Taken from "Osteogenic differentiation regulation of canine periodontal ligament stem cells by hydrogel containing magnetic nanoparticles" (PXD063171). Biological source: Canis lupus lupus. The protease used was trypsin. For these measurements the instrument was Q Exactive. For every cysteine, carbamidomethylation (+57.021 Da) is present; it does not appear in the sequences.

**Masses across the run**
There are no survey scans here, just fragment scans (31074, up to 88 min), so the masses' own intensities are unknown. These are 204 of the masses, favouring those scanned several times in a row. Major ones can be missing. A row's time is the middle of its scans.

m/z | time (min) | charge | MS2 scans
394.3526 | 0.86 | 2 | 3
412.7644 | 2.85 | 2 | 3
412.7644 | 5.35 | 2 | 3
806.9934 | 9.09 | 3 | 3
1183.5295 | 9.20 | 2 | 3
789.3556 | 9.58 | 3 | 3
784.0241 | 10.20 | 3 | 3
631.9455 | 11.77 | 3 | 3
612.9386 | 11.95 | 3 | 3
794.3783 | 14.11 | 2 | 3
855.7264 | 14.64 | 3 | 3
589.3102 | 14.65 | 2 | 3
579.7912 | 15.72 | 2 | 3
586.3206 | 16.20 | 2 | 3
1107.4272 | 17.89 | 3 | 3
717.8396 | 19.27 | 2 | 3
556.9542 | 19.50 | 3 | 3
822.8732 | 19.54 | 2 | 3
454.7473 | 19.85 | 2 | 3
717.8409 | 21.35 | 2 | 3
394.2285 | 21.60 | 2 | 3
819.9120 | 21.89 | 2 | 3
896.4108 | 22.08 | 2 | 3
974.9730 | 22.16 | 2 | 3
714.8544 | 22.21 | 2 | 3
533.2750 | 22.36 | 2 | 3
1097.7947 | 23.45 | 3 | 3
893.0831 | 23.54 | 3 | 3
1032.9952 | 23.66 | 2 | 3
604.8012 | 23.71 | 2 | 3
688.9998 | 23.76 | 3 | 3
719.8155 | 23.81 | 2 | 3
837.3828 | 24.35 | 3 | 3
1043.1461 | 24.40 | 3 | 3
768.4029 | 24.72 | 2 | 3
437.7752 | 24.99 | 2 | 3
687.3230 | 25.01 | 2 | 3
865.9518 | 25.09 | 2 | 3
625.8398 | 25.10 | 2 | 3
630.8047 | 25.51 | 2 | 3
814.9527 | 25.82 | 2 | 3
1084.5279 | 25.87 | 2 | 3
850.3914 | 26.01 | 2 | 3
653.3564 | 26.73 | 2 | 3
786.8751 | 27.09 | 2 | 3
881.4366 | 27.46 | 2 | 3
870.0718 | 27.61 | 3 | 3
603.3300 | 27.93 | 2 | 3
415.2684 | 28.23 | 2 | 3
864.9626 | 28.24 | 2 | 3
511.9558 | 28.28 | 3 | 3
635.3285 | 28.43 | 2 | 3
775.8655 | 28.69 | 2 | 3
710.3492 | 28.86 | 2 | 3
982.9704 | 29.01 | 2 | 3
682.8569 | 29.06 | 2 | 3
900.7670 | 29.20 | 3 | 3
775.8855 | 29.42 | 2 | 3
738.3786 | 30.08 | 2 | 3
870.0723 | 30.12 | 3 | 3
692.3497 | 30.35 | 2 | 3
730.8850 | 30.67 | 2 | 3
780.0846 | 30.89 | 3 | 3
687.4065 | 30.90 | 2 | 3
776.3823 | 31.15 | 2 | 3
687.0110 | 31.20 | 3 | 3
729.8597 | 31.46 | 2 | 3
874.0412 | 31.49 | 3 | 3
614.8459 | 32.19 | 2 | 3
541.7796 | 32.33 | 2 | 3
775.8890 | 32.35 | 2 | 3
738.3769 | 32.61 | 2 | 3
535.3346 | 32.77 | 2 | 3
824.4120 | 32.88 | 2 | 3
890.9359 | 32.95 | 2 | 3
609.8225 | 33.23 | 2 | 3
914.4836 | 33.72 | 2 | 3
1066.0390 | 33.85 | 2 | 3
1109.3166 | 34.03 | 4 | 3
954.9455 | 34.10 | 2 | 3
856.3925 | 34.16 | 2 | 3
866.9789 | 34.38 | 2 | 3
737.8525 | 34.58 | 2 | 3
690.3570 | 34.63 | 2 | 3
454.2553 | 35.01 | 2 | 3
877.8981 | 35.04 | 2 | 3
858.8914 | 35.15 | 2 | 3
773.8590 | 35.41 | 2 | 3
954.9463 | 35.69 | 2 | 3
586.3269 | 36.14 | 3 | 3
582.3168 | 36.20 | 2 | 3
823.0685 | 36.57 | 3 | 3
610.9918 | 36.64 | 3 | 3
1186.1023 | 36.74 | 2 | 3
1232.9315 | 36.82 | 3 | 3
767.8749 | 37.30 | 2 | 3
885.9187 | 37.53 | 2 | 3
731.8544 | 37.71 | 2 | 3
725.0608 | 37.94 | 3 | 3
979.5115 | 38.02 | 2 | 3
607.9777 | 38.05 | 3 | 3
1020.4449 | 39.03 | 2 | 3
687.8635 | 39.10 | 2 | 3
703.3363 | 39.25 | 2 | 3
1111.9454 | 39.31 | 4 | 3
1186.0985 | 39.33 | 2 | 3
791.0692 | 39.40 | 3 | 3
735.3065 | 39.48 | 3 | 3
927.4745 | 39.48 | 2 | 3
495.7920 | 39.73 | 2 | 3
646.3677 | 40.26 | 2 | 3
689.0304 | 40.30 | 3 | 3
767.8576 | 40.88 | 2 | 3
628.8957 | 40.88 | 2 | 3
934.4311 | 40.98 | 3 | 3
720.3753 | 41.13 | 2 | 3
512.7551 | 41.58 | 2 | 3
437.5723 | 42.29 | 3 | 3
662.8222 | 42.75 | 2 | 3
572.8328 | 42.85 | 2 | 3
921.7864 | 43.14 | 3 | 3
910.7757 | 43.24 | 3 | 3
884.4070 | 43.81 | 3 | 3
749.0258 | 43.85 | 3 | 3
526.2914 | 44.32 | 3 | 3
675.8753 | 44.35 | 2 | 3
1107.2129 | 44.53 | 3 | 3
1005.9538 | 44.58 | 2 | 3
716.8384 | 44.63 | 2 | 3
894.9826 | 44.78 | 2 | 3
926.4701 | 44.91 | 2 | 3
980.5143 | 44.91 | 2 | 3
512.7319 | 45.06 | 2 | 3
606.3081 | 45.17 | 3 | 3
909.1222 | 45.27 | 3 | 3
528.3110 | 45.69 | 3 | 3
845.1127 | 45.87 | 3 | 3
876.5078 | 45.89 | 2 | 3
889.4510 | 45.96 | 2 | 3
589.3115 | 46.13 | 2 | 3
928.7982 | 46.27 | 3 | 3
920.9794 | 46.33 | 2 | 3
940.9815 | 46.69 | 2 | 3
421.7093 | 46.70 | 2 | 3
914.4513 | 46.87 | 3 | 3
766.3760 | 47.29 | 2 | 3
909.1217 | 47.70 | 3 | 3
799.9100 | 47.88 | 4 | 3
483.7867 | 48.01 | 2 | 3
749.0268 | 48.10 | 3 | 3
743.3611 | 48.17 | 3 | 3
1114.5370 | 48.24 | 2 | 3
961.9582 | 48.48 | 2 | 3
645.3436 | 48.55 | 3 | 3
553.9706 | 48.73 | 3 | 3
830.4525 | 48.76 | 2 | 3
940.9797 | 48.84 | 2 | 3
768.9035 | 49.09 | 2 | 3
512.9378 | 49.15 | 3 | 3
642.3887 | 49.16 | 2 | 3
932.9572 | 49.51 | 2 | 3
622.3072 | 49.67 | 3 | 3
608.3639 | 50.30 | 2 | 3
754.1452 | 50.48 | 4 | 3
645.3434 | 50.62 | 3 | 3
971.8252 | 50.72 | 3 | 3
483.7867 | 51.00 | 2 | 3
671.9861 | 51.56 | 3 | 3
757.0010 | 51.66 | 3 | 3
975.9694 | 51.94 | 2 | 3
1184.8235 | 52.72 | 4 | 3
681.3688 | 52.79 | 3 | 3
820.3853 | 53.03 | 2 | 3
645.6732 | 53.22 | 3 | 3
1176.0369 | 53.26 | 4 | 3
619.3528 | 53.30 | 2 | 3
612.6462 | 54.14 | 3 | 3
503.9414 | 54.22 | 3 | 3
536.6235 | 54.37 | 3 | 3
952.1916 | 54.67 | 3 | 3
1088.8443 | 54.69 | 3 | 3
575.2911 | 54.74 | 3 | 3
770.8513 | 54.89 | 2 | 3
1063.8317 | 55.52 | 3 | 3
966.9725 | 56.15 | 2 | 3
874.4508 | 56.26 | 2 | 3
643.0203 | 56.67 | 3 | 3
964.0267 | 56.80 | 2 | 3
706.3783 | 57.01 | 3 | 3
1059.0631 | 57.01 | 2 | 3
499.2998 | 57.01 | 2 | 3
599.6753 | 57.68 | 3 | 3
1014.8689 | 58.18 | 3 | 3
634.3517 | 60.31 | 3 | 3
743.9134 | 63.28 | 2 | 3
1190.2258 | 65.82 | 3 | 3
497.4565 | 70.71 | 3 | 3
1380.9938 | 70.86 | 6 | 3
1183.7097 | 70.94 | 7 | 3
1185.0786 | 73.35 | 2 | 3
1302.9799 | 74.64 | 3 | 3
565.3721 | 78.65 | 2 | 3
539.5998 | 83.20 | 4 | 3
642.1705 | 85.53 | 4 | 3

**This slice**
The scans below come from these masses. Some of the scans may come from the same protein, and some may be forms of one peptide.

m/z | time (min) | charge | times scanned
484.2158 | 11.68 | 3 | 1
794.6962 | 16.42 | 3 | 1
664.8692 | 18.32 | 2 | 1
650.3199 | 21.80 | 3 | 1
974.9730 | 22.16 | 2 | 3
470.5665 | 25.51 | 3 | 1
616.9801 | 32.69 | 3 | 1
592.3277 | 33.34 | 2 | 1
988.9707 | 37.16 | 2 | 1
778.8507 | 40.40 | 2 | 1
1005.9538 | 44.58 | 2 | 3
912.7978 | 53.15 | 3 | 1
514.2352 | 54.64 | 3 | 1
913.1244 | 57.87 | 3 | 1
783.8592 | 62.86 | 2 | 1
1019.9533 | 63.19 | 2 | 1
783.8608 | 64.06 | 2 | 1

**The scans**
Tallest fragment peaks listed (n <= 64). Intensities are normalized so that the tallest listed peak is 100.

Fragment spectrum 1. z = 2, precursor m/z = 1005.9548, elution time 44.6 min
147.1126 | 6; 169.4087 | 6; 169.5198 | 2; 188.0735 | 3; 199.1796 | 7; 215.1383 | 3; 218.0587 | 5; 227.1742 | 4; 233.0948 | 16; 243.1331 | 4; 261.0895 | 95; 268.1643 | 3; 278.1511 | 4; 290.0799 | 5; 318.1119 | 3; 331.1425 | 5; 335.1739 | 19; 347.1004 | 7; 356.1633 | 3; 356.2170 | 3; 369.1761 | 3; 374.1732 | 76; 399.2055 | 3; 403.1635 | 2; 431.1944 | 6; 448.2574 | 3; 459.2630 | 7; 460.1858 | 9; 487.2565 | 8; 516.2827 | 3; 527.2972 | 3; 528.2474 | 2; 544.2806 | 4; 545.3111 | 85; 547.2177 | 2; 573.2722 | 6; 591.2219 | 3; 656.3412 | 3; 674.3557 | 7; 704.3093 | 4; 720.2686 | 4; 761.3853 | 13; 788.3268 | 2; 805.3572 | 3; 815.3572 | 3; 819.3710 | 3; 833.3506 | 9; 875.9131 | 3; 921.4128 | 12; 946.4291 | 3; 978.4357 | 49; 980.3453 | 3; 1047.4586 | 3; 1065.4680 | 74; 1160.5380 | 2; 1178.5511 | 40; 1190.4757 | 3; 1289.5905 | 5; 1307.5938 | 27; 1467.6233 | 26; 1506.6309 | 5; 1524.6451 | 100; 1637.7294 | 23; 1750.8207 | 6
Best hit: MELLGCELSGCSEPLGMK, almost certain
Assigned peaks:
ion	m/z
y1+	147.1126
internal LL-CO	199.1796
internal EL-CO	215.1383
internal GC	218.0587
internal LL	227.1742
a2+	233.0948
internal EL	243.1331
b2+	261.0895
internal PLG	268.1643
y2+	278.1511
internal CE	290.0799
internal LGC	331.1425
y3+	335.1739
internal GCE	347.1004
b3-H2O+	356.1633
internal ELL	356.2170
b3+	374.1732
internal PLGM	399.2055
internal CEL	403.1635
y4+	448.2574
a4+	459.2630
internal LGCE	460.1858
b4+	487.2565
a5+	516.2827
b5+	544.2806
y5+	545.3111
y6-H2O+	656.3412
y6+	674.3557
b6+	704.3093
y7+	761.3853
a7+	805.3572
y15++	819.3710
b7+	833.3506
y16++	875.9131
y8+	921.4128
b8+	946.4291
y9+	978.4357
y10-H2O+	1047.4586
y10+	1065.4680
y11-H2O+	1160.5380
y11+	1178.5511
y12-H2O+	1289.5905
y12+	1307.5938
y13+	1467.6233
y14-H2O+	1506.6309
y14+	1524.6451
y15+	1637.7294
y16+	1750.8207

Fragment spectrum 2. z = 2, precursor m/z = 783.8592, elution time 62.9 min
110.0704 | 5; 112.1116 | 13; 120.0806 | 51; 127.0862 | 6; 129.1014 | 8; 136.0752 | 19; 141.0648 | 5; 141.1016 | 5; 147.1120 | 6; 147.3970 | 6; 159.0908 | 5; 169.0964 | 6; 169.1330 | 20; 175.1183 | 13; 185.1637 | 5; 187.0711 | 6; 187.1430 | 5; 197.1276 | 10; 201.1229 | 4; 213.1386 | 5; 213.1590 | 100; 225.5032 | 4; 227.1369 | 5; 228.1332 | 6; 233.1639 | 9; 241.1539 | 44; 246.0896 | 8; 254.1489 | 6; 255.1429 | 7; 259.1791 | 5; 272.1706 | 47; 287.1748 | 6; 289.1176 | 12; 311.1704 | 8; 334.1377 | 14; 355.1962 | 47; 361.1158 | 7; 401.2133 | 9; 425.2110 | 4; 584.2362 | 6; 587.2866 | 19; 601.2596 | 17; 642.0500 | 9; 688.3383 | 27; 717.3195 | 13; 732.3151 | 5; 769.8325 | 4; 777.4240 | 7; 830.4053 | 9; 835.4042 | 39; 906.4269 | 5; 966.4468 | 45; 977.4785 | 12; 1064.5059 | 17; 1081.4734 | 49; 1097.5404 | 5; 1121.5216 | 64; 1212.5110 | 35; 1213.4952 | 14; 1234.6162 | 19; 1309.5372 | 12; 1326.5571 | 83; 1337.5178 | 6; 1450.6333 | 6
Best hit: [+26.0157]-TLNMDMFTWEPR, more likely than not
Assigned peaks:
ion	m/z
Imm-F	120.0806
Imm-W	159.0908
y1+	175.1183
a2+	213.1590
internal LN	228.1332
b2+	241.1539
internal NM	246.0896
y2-NH3+	255.1429
y2+	272.1706
b3+	355.1962
internal NMD	361.1158
y3+	401.2133
b5-NH3+	584.2362
y4+	587.2866
b5+	601.2596
y5+	688.3383
y6+	835.4042
y7+	966.4468
y8+	1081.4734
y9+	1212.5110
y10-NH3+	1309.5372
y10+	1326.5571

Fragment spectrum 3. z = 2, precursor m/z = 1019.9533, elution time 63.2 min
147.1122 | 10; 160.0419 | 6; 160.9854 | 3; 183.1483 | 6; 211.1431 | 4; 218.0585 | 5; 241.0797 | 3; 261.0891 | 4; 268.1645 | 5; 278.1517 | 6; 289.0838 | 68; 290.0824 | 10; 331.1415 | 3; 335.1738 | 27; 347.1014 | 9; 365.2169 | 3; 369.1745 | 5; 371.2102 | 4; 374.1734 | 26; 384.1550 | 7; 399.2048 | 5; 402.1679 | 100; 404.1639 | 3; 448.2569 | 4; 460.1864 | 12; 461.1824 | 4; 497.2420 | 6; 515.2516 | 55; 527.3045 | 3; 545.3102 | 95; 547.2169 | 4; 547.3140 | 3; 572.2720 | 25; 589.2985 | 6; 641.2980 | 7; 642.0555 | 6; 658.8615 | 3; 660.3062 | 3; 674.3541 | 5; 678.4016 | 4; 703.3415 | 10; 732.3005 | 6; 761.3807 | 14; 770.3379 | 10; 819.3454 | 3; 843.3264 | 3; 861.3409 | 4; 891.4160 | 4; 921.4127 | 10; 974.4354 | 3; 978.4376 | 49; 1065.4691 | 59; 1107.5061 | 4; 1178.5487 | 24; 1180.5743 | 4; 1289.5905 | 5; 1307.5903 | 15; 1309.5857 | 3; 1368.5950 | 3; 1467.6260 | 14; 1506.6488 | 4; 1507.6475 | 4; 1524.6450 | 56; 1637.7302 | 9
Compared with scan 1, the neutral mass is about 28.00 Da heavier. Recurring here: that scan's y8+, y9+, y10+, y11+, y12+, y13+, y14+ and y15+. Moved by the same mass: that scan's b2+ to 289.0838, b3+ to 402.1679, b4+ to 515.2516, b5+ to 572.2720, b6+ to 732.3005.
Best hit: [+27.9949]-MELLGCELSGCSEPLGMK, highly likely
Assigned peaks:
ion	m/z
y1+	147.1122
b1+	160.0419
internal PL-CO	183.1483
internal PL	211.1431
internal GC	218.0585
a2+	261.0891
internal PLG	268.1645
y2+	278.1517
b2+	289.0838
internal LGC	331.1415
y3+	335.1738
internal GCE	347.1014
a3+	374.1734
b3-H2O+	384.1550
internal PLGM	399.2048
b3+	402.1679
y4+	448.2569
internal LGCE	460.1864
b4-H2O+	497.2420
b4+	515.2516
y5+	545.3102
b5+	572.2720
y6+	674.3541
b6+	732.3005
y7+	761.3807
b7-H2O+	843.3264
b7+	861.3409
y8+	921.4127
b8+	974.4354
y9+	978.4376
y10+	1065.4691
y11+	1178.5487
y12-H2O+	1289.5905
y12+	1307.5903
y13+	1467.6260
y14+	1524.6450
y15+	1637.7302

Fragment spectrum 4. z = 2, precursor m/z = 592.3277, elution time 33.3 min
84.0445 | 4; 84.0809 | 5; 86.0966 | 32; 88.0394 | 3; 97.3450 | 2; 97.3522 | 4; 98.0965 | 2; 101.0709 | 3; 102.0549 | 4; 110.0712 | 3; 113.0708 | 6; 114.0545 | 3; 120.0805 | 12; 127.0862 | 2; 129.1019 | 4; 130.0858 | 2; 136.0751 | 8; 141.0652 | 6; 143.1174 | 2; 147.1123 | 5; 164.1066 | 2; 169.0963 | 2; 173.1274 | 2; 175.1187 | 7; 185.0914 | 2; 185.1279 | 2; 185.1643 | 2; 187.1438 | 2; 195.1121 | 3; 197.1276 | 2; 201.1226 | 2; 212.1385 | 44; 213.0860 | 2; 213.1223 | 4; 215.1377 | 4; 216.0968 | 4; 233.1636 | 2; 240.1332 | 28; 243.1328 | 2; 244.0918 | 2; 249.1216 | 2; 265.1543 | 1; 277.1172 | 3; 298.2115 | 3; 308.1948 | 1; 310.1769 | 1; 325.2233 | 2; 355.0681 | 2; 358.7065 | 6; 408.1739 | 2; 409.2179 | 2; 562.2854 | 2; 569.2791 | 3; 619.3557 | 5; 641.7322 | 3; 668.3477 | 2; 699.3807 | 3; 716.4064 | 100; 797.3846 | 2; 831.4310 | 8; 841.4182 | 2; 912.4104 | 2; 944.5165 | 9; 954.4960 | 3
Best hit: [+26.0157]-NVIDPPIYAR, highly likely
Assigned peaks:
ion	m/z
Imm-L/I	86.0966
Imm-D	88.0394
a1+	113.0708
Imm-Y	136.0751
b1+	141.0652
y1+	175.1187
internal DP-CO	185.0914
internal PP	195.1121
a2+	212.1385
internal DP	213.0860
b2+	240.1332
internal PPI	308.1948
y5++	310.1769
a3+	325.2233
y6++	358.7065
y3+	409.2179
y5+	619.3557
y6-NH3+	699.3807
y6+	716.4064
y7+	831.4310
y8+	944.5165

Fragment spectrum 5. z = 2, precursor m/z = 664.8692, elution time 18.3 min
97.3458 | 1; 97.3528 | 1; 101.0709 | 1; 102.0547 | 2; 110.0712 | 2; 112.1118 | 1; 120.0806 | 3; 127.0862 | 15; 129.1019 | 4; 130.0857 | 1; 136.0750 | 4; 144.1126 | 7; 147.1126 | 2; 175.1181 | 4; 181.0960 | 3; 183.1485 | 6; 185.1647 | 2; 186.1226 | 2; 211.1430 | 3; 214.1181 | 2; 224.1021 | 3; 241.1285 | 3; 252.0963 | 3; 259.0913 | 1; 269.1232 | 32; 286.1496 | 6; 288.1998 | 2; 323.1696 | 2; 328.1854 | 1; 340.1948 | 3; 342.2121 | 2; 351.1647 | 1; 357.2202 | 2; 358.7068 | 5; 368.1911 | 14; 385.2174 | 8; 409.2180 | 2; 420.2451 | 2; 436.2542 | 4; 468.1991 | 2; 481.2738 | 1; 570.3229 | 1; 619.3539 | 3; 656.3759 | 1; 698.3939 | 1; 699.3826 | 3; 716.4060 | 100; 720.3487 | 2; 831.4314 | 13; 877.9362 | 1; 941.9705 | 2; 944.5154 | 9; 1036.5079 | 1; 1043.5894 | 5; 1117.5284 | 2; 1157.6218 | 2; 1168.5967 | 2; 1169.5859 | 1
Against scan 4, the neutral mass is about 145.08 Da heavier. Shared peaks include scan 4's y1+, y3+, y5+, y6+, y6++, y7+ and y8+. Moved by the same mass: scan 4's b1+ to 286.1496 (b2+ here), b2+ to 385.2174 (b3+ here).
Best hit: K[+43.0058]NVIDPPIYAR, highly likely
Assigned peaks:
ion	m/z
Imm-Y	136.0750
a1+	144.1126
y1+	175.1181
internal PI-CO	183.1485
internal NV-CO	186.1226
internal PI	211.1430
internal NV	214.1181
b2-NH3+	269.1232
b2+	286.1496
internal VID	328.1854
a3+	357.2202
y6++	358.7068
b3-NH3+	368.1911
b3+	385.2174
y3+	409.2180
b4-NH3+	481.2738
y5+	619.3539
y6-NH3+	699.3826
y6+	716.4060
y7+	831.4314
y8+	944.5154
y9+	1043.5894
y10+	1157.6218

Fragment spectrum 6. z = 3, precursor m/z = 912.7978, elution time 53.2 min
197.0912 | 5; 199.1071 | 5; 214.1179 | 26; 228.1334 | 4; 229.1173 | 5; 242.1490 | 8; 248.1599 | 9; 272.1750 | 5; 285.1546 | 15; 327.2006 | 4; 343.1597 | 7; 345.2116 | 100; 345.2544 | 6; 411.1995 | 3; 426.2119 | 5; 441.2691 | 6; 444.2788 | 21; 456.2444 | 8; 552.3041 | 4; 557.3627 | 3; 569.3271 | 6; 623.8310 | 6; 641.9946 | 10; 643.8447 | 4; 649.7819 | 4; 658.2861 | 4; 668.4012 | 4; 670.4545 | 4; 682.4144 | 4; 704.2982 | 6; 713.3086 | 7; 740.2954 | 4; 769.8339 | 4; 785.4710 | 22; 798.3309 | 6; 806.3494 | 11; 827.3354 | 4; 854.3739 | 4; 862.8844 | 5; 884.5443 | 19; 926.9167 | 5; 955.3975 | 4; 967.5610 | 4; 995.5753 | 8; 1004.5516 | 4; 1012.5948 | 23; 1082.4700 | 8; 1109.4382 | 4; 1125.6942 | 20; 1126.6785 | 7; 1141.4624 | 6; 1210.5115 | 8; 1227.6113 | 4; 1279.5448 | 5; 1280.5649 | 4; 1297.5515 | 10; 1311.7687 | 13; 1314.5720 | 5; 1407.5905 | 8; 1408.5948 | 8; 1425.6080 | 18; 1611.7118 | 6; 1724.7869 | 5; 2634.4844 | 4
Best hit: VNAWTSGHNDQSQWLQVDLLVPTK, almost certain
Assigned peaks:
ion	m/z
b2-NH3+	197.0912
internal PT	199.1071
b2+	214.1179
internal QV	228.1334
internal DL	229.1173
internal LQ	242.1490
y2+	248.1599
b3+	285.1546
y3-H2O+	327.2006
internal QVD	343.1597
y3+	345.2116
internal VDLL	441.2691
y4+	444.2788
internal LQVD	456.2444
y5+	557.3627
y6+	670.4545
b13-H2O++	704.2982
b13++	713.3086
y7+	785.4710
b14++	806.3494
b15-NH3++	854.3739
b15++	862.8844
y8+	884.5443
b16++	926.9167
y9-NH3+	995.5753
y9+	1012.5948
b10+	1082.4700
y10+	1125.6942
b11+	1210.5115
b12-H2O+	1279.5448
b12+	1297.5515
y11+	1311.7687
b13-H2O+	1407.5905
b13-NH3+	1408.5948
b13+	1425.6080
b14+	1611.7118
b15+	1724.7869

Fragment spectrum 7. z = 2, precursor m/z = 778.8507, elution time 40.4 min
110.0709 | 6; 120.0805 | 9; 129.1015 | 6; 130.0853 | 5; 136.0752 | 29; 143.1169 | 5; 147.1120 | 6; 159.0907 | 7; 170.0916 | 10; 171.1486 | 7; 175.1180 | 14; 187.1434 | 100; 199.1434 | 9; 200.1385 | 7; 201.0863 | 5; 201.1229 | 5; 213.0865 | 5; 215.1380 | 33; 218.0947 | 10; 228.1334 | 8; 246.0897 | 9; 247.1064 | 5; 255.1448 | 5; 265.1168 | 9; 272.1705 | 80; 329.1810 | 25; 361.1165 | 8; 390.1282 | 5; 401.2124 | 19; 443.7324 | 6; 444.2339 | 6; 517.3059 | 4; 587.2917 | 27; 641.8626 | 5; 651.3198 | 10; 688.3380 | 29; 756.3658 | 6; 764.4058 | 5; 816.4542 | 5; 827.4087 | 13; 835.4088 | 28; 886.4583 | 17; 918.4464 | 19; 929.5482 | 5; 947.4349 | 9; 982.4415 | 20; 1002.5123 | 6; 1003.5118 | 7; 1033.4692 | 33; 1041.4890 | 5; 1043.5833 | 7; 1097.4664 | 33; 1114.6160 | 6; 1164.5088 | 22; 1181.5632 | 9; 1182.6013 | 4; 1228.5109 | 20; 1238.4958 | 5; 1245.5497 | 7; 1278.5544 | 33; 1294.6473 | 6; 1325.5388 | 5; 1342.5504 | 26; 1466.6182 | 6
Best hit: TLNMDM[+15.9949]FTWEPR, almost certain
Assigned peaks:
ion	m/z
Imm-F	120.0805
Imm-W	159.0907
y1+	175.1180
a2+	187.1434
internal LN-CO	200.1385
b2+	215.1380
internal NM-CO	218.0947
internal LN	228.1334
internal NM	246.0897
y2-NH3+	255.1448
y2+	272.1705
b3+	329.1810
internal NMD	361.1165
y3+	401.2124
y4+	587.2917
y5+	688.3380
y6+	835.4088
y7-CH4SO+	918.4464
y7+	982.4415
y8-CH4SO+	1033.4692
y8+	1097.4664
y9-CH4SO+	1164.5088
y9+	1228.5109
y10-CH4SO+	1278.5544
y10+	1342.5504

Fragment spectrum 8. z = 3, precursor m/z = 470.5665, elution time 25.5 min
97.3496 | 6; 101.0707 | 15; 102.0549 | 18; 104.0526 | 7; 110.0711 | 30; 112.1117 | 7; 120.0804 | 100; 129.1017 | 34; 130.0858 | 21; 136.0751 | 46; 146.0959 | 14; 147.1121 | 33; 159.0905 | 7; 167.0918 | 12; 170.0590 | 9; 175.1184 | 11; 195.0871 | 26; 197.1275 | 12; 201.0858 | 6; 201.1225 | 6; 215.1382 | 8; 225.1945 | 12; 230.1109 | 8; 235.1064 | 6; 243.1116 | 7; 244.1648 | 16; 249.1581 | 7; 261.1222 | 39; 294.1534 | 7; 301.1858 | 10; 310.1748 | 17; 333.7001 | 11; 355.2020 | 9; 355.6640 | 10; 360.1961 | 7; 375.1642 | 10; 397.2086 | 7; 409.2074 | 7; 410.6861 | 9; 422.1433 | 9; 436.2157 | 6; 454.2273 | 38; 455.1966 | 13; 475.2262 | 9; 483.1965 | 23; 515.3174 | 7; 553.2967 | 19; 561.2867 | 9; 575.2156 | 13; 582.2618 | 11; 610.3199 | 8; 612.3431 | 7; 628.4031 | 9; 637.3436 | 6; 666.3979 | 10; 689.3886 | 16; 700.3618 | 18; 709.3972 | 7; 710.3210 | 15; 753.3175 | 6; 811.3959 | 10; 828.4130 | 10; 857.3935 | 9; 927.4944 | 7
Best hit: [+26.0157]-DFGHVQFVGSYK, highly likely
Assigned peaks:
ion	m/z
Imm-Q	101.0707
Imm-H	110.0711
Imm-F	120.0804
y1-H2O+	129.1017
y1-NH3+	130.0858
Imm-Y	136.0751
y1+	147.1121
internal GH-CO	167.0918
internal GH	195.0871
a2+	261.1222
internal GHV	294.1534
y2+	310.1748
b6++	355.6640
y3+	397.2086
y4-H2O+	436.2157
y4+	454.2273
b4+	483.1965
y5+	553.2967
y10++	561.2867
b5+	582.2618
y6+	700.3618
b6+	710.3210
y7-NH3+	811.3959
y7+	828.4130
b7+	857.3935
y8+	927.4944

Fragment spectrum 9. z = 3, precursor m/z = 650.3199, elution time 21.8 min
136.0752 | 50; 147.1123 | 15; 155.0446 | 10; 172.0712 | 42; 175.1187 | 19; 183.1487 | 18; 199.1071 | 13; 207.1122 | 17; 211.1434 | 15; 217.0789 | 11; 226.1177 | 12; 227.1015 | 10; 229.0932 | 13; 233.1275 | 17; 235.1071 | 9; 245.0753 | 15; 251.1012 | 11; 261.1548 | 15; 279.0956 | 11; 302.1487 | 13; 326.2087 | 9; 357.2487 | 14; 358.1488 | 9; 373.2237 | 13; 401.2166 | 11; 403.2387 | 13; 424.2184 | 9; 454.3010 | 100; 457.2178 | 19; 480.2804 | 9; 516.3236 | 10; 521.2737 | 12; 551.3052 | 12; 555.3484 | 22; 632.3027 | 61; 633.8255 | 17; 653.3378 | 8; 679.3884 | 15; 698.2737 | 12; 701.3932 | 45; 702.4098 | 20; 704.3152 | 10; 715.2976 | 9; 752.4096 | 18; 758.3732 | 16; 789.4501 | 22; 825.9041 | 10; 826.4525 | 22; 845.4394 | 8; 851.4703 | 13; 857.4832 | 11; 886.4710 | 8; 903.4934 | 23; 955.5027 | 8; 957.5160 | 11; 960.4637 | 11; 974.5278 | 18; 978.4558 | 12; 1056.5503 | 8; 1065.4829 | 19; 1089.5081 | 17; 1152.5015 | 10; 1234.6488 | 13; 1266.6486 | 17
Best hit: GNVDNNTPYANSFTPPIK, almost certain
Assigned peaks:
ion	m/z
Imm-Y	136.0752
y1+	147.1123
b2-NH3+	155.0446
b2+	172.0712
y3+	357.2487
y4+	454.3010
y5+	555.3484
b7-NH3+	698.2737
y6+	702.4098
b7+	715.2976
y7+	789.4501
y8-NH3+	886.4710
y8+	903.4934
y9+	974.5278
y11+	1234.6488

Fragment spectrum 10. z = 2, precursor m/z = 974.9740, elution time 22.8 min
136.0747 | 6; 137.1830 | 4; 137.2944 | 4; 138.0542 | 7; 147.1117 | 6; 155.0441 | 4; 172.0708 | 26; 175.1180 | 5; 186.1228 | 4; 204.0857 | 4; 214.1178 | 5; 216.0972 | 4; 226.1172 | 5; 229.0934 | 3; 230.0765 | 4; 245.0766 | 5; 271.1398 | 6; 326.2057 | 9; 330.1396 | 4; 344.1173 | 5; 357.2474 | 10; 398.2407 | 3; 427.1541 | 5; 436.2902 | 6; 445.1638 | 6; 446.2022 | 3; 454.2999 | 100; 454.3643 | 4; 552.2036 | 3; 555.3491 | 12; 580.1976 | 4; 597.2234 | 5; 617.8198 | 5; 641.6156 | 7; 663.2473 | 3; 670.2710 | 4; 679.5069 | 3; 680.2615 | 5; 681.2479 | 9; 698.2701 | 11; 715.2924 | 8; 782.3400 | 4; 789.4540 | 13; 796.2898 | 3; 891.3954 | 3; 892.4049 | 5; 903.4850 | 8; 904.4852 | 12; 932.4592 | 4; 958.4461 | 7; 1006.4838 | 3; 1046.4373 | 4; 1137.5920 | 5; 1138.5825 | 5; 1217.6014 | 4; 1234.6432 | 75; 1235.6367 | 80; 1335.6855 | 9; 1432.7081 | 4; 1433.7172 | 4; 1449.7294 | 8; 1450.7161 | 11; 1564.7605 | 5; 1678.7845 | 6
Same neutral mass as scan 9, at another charge. Shared peaks include scan 9's b7+, y1+, y3+, y4+, y5+, y7+, y8+ and y11+.
Best hit: GNVDNNTPYANSFTPPIK, almost certain
Assigned peaks:
ion	m/z
Imm-Y	136.0747
y1+	147.1117
b2-NH3+	155.0441
b2+	172.0708
internal NV-CO	186.1228
internal NV	214.1178
internal NT	216.0972
internal NN	229.0934
internal DN	230.0765
b3+	271.1398
internal NNT	330.1396
internal DNN	344.1173
y3+	357.2474
y4-H2O+	436.2902
internal DNNT	445.1638
internal PYAN	446.2022
y4+	454.2999
y5+	555.3491
b6-NH3+	597.2234
y11++	617.8198
b7-NH3+	698.2701
b7+	715.2924
y7+	789.4540
y8+	903.4850
b10+	1046.4373
y10+	1137.5920
y11-NH3+	1217.6014
y11+	1234.6432
y11+ isotope	1235.6367
y12+	1335.6855
y13-NH3+	1432.7081
y13-NH3+ isotope	1433.7172
y13+	1449.7294
y15+	1678.7845

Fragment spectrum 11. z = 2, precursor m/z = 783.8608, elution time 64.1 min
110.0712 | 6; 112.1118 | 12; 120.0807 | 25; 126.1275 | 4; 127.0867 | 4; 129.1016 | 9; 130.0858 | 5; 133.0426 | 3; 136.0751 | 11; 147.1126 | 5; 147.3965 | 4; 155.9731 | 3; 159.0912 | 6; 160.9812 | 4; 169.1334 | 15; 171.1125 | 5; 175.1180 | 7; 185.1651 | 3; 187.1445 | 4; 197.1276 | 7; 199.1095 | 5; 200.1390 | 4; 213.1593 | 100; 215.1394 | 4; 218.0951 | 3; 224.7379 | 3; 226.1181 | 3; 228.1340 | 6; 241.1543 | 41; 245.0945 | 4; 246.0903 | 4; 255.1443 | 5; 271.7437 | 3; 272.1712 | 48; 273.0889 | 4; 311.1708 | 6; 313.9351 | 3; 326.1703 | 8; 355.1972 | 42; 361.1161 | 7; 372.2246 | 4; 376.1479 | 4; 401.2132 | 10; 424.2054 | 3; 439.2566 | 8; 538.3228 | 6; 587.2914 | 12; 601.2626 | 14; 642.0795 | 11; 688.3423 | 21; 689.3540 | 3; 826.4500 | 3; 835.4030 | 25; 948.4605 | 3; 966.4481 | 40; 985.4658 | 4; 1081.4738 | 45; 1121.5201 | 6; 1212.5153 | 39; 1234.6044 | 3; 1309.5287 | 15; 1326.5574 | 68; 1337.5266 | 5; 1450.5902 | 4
Against scan 7, the neutral mass is about 10.02 Da heavier. Recurring here: scan 7's y1+, y2+, y3+, y4+, y5+ and y6+.
Best hit: [+26.0157]-TLNMDMFTWEPR, more likely than not
Assigned peaks:
ion	m/z
Imm-F	120.0807
Imm-W	159.0912
y1+	175.1180
internal LN-CO	200.1390
a2+	213.1593
internal NM-CO	218.0951
internal LN	228.1340
b2+	241.1543
internal NM	246.0903
y2-NH3+	255.1443
y2+	272.1712
b3+	355.1972
internal NMD	361.1161
y3+	401.2132
y4+	587.2914
b5+	601.2626
y5+	688.3423
y6+	835.4030
y7+	966.4481
y8+	1081.4738
y9+	1212.5153
y10-NH3+	1309.5287
y10+	1326.5574

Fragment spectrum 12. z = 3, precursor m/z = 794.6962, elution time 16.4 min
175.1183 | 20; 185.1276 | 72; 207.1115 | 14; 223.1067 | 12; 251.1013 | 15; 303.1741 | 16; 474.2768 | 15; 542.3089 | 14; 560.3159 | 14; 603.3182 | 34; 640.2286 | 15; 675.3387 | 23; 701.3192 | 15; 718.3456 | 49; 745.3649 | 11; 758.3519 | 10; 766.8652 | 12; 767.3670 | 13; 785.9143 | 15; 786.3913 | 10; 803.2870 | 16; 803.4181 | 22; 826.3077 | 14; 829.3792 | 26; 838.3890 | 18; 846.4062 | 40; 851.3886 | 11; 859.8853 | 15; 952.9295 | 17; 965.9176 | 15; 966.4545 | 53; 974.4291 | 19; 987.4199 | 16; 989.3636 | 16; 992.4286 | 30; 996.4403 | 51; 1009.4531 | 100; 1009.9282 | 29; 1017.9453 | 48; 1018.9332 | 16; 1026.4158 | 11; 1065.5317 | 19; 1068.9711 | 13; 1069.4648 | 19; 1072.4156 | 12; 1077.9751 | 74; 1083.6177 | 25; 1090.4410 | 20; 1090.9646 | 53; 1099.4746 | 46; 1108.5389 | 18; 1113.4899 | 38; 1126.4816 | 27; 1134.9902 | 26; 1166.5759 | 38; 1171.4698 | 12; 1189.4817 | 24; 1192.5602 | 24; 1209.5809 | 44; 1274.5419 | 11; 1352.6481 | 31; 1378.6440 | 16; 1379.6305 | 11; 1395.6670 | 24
Best hit: LAYSNDGEHWTVYQDEK[+43.0058]QR, highly likely
Assigned peaks:
ion	m/z
y1+	175.1183
b2+	185.1276
internal YS-CO	223.1067
internal YS	251.1013
y2+	303.1741
y3+	474.2768
y4+	603.3182
y5-NH3+	701.3192
y5+	718.3456
y11-NH3++	758.3519
y11++	766.8652
y11++ isotope	767.3670
y6-NH3+	829.3792
y6+	846.4062
y13-NH3++	851.3886
y13++	859.8853
y15-NH3++	965.9176
y15++	974.4291
b9+	987.4199
y7-NH3+	992.4286
y7+	1009.4531
y16++	1017.9453
y17-NH3++	1090.9646
y17++	1099.4746
y8+	1108.5389
y18-NH3++	1126.4816
y18++	1134.9902
y9-NH3+	1192.5602
y9+	1209.5809
b11+	1274.5419
y10-NH3+	1378.6440
y10+	1395.6670

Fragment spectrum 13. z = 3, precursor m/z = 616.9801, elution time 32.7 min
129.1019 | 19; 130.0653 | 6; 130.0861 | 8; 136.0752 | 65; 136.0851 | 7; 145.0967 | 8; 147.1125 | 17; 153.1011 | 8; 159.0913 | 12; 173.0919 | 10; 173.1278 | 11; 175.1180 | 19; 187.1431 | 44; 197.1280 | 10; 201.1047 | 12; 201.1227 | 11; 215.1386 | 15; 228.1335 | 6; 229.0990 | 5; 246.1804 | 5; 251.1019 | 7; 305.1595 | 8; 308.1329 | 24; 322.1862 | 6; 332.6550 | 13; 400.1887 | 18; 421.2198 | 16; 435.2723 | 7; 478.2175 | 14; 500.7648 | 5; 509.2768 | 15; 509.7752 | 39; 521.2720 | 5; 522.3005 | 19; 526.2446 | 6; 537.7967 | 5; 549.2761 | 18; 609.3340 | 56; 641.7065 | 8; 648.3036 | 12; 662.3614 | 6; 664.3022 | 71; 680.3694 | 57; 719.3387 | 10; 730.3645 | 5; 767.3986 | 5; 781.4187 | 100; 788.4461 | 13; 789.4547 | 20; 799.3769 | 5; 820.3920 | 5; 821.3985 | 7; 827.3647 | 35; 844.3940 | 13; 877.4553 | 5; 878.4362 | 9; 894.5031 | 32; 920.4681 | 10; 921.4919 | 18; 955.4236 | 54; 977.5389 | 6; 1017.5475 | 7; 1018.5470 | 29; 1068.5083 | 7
Best hit: [+26.0157]-SGHIQDYQITASSIFR, more likely than not
Assigned peaks:
ion	m/z
Imm-Y	136.0752
internal TA-CO	145.0967
internal TA	173.0919
internal SI-CO	173.1278
y1+	175.1180
internal IT-CO	187.1431
internal IT-H2O	197.1280
internal SI	201.1227
internal IT	215.1386
y2-NH3+	305.1595
b3+	308.1329
y2+	322.1862
b6++	332.6550
b4+	421.2198
y3+	435.2723
b8++	478.2175
y4+	522.3005
b9-NH3++	526.2446
b5+	549.2761
y5+	609.3340
y6-H2O+	662.3614
b6+	664.3022
y6+	680.3694
y7+	781.4187
b7+	827.3647
y8+	894.5031
b8+	955.4236
b9+	1068.5083

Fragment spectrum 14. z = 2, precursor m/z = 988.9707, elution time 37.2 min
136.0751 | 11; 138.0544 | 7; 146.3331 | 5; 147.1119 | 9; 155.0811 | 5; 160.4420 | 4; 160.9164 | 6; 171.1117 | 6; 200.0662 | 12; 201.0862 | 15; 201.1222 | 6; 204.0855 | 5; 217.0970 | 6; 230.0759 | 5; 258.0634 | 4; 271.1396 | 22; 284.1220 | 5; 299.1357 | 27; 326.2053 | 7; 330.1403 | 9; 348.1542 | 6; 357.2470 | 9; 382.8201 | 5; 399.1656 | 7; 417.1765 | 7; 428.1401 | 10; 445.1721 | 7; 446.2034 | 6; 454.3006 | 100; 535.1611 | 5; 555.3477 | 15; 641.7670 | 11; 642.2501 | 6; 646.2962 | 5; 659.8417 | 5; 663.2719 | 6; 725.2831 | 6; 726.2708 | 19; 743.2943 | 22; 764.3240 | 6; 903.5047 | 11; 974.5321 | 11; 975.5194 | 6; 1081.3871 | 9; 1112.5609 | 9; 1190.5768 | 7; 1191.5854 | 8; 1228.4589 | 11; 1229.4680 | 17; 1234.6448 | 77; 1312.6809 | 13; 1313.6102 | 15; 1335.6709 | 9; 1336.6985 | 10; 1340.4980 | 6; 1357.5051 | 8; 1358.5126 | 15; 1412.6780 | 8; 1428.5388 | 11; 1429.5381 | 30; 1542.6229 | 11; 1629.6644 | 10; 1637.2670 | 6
Compared with scan 9, this peptide measures about 27.99 Da heavier. Recurring here: that scan's y1+, y3+, y4+, y5+, y8+, y9+ and y11+. Shifted by that mass: that scan's b2+ to 200.0662, b7+ to 743.2943.
Best hit: [+27.9949]-GNVDNNTPYANSFTPPIK, highly likely
Assigned peaks:
ion	m/z
Imm-Y	136.0751
y1+	147.1119
b2+	200.0662
internal DN	230.0759
a3+	271.1396
b3+	299.1357
internal NNT	330.1403
y3+	357.2470
internal PYAN	446.2034
y4+	454.3006
y5+	555.3477
b6+	642.2501
y12-NH3++	659.8417
b7-H2O+	725.2831
b7-NH3+	726.2708
b7+	743.2943
y8+	903.5047
y9+	974.5321
y11+	1234.6448
y12+	1335.6709

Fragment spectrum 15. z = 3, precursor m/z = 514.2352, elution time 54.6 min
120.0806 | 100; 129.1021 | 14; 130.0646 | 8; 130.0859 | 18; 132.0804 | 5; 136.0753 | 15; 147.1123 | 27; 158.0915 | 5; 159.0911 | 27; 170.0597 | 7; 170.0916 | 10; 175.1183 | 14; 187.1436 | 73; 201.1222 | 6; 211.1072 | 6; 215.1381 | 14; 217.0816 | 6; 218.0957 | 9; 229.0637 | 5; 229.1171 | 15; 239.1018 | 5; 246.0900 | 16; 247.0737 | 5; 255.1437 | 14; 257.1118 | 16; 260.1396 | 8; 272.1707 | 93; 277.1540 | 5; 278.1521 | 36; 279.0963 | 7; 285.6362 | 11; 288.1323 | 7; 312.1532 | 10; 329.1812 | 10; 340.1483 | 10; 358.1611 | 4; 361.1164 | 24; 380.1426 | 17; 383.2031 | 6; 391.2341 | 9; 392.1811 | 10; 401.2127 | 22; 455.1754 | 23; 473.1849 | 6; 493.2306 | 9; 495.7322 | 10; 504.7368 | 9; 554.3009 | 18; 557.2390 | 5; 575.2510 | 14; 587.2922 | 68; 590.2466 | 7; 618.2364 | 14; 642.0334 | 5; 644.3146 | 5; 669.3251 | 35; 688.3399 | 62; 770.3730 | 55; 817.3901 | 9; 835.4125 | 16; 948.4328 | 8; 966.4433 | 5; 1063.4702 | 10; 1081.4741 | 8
Compared with scan 7, the neutral mass is about 16.00 Da lighter. The peaks in common include that scan's b2+, b3+, y1+, y2+, y3+, y4+, y5+ and y6+. Moved by the same mass: scan 7's y7+ to 966.4433, y8+ to 1081.4741.
Best hit: TLNMDMFTWEPR, almost certain
Assigned peaks:
ion	m/z
Imm-F	120.0806
y1-NH3+	158.0915
Imm-W	159.0911
y1+	175.1183
a2+	187.1436
b2+	215.1381
internal NM-CO	218.0957
internal NM	246.0900
internal MD	247.0737
y2-NH3+	255.1437
internal TW-CO	260.1396
y2+	272.1707
y4-NH3++	285.6362
internal TW	288.1323
b3-NH3+	312.1532
b3+	329.1812
internal NMD	361.1164
y3-H2O+	383.2031
y3+	401.2127
b5-H2O+	557.2390
b5+	575.2510
y4+	587.2922
y5+	688.3399
y6-H2O+	817.3901
y6+	835.4125
y7-H2O+	948.4328
y7+	966.4433
y8-H2O+	1063.4702
y8+	1081.4741

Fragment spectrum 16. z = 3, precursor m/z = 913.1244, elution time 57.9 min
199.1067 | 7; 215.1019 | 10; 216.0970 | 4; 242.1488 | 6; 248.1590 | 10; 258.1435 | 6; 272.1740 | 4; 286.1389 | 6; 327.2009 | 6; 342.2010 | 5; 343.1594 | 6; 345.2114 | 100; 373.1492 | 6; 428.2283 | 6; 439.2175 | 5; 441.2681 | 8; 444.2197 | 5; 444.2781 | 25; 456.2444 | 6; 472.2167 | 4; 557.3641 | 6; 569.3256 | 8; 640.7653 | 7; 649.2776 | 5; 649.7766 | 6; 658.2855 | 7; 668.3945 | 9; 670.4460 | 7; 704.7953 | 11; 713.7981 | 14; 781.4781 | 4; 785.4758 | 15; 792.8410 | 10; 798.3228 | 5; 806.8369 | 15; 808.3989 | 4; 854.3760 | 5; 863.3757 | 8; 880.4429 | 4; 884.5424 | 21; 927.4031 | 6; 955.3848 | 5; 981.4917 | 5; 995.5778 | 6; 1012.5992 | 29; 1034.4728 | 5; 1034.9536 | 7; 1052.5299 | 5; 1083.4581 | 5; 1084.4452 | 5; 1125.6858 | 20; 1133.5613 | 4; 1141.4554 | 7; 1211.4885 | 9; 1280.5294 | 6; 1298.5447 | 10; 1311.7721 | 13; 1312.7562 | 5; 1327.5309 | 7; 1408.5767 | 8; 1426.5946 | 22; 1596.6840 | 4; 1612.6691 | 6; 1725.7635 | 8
Compared with scan 6, the neutral mass is about 0.98 Da heavier. Shared peaks include that scan's y4+, y5+, y6+, y7+, y8+, y9+, y10+ and y11+. Shifted by that mass: scan 6's b2+ to 215.1019, b3+ to 286.1389, b10+ to 1083.4581, b11+ to 1211.4885, b12+ to 1298.5447.
Best hit: VN[+0.9840]AWTSGHNDQSQWLQVDLLVPTK, almost certain
Assigned peaks:
ion	m/z
internal PT	199.1067
b2+	215.1019
internal QS	216.0970
internal LQ	242.1488
y2+	248.1590
a3+	258.1435
b3+	286.1389
y3-H2O+	327.2009
internal DLL	342.2010
internal QVD	343.1594
y3+	345.2114
internal N[+0.9840]AW	373.1492
internal QWL	428.2283
internal VDLL	441.2681
a4+	444.2197
y4+	444.2781
internal LQVD	456.2444
b4+	472.2167
y5+	557.3641
b12-H2O++	640.7653
b12++	649.7766
y6+	670.4460
b13-H2O++	704.7953
b13++	713.7981
y7+	785.4758
b14-NH3++	798.3228
b14++	806.8369
b8+	854.3760
b15++	863.3757
y8+	884.5424
b16++	927.4031
y9-NH3+	995.5778
y9+	1012.5992
b18++	1034.4728
b10+	1083.4581
y10+	1125.6858
y20++	1133.5613
b11+	1211.4885
b12-H2O+	1280.5294
b12+	1298.5447
y11+	1311.7721
b13-H2O+	1408.5767
b13+	1426.5946
b14+	1612.6691
b15+	1725.7635

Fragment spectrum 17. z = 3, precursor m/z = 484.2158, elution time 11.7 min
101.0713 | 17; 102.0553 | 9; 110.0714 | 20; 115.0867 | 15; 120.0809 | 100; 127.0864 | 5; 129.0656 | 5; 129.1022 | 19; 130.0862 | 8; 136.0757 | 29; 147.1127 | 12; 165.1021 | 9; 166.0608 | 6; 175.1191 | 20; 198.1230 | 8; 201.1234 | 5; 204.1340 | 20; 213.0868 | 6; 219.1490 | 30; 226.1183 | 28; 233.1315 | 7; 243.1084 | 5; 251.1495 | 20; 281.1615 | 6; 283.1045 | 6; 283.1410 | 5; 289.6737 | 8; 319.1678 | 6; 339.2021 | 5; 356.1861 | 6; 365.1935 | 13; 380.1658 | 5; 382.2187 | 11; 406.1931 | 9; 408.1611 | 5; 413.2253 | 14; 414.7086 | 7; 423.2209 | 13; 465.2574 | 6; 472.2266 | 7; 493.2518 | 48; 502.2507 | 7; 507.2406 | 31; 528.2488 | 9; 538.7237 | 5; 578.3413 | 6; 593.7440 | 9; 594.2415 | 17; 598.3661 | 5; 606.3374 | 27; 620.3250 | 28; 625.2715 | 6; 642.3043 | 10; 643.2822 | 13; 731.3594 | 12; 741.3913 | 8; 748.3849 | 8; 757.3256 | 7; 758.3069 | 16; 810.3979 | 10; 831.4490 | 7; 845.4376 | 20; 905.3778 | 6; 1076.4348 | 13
Best hit: VFQGNFDN[+0.9840]DTHR, highly likely
Assigned peaks:
ion	m/z
Imm-Q	101.0713
Imm-H	110.0714
Imm-F	120.0809
y1+	175.1191
a2+	219.1490
y3+	413.2253
y4+	528.2488
y9++	538.7237
y10-H2O++	593.7440
y10-NH3++	594.2415
y5-H2O+	625.2715
y5+	643.2822
y6+	758.3069
y7+	905.3778
y9+	1076.4348

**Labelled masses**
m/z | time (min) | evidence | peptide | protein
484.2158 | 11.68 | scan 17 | VFQGNFDN[+0.9840]DTHR | EDIL3
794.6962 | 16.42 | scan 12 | LAYSNDGEHWTVYQDEK[+43.0058]QR | EDIL3
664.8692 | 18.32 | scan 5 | K[+43.0058]NVIDPPIYAR | EDIL3
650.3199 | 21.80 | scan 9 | GNVDNNTPYANSFTPPIK | EDIL3
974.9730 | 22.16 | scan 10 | GNVDNNTPYANSFTPPIK | EDIL3
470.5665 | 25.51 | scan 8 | [+26.0157]-DFGHVQFVGSYK | EDIL3
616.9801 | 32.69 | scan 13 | [+26.0157]-SGHIQDYQITASSIFR (uncertain) | EDIL3, if the peptide is right
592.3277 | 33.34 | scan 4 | [+26.0157]-NVIDPPIYAR | EDIL3
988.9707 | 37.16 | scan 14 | [+27.9949]-GNVDNNTPYANSFTPPIK | EDIL3
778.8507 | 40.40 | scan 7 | TLNMDM[+15.9949]FTWEPR | EDIL3
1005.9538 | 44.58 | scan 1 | MELLGCELSGCSEPLGMK | EDIL3
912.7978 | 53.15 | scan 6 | VNAWTSGHNDQSQWLQVDLLVPTK | EDIL3
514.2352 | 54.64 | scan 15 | TLNMDMFTWEPR | EDIL3
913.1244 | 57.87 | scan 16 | VN[+0.9840]AWTSGHNDQSQWLQVDLLVPTK | EDIL3
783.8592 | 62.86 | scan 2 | [+26.0157]-TLNMDMFTWEPR (uncertain) | EDIL3, if the peptide is right
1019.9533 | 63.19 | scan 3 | [+27.9949]-MELLGCELSGCSEPLGMK | EDIL3
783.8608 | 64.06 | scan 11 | [+26.0157]-TLNMDMFTWEPR (uncertain) | EDIL3, if the peptide is right

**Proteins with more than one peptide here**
- Scans 1, 3, 4, 5, 6, 7, 8, 9, 10, 12, 14, 15, 16 and 17: 9 peptides of EGF-like repeat and discoidin I-like domain-containing protein 3 (EDIL3, A0A8C0Q139). These scans cover residues 273-290, 309-326, 343-354, 364-387, 398-428 and 432-454 of its 480 residues. Scans 2, 11 and 13 may belong here too.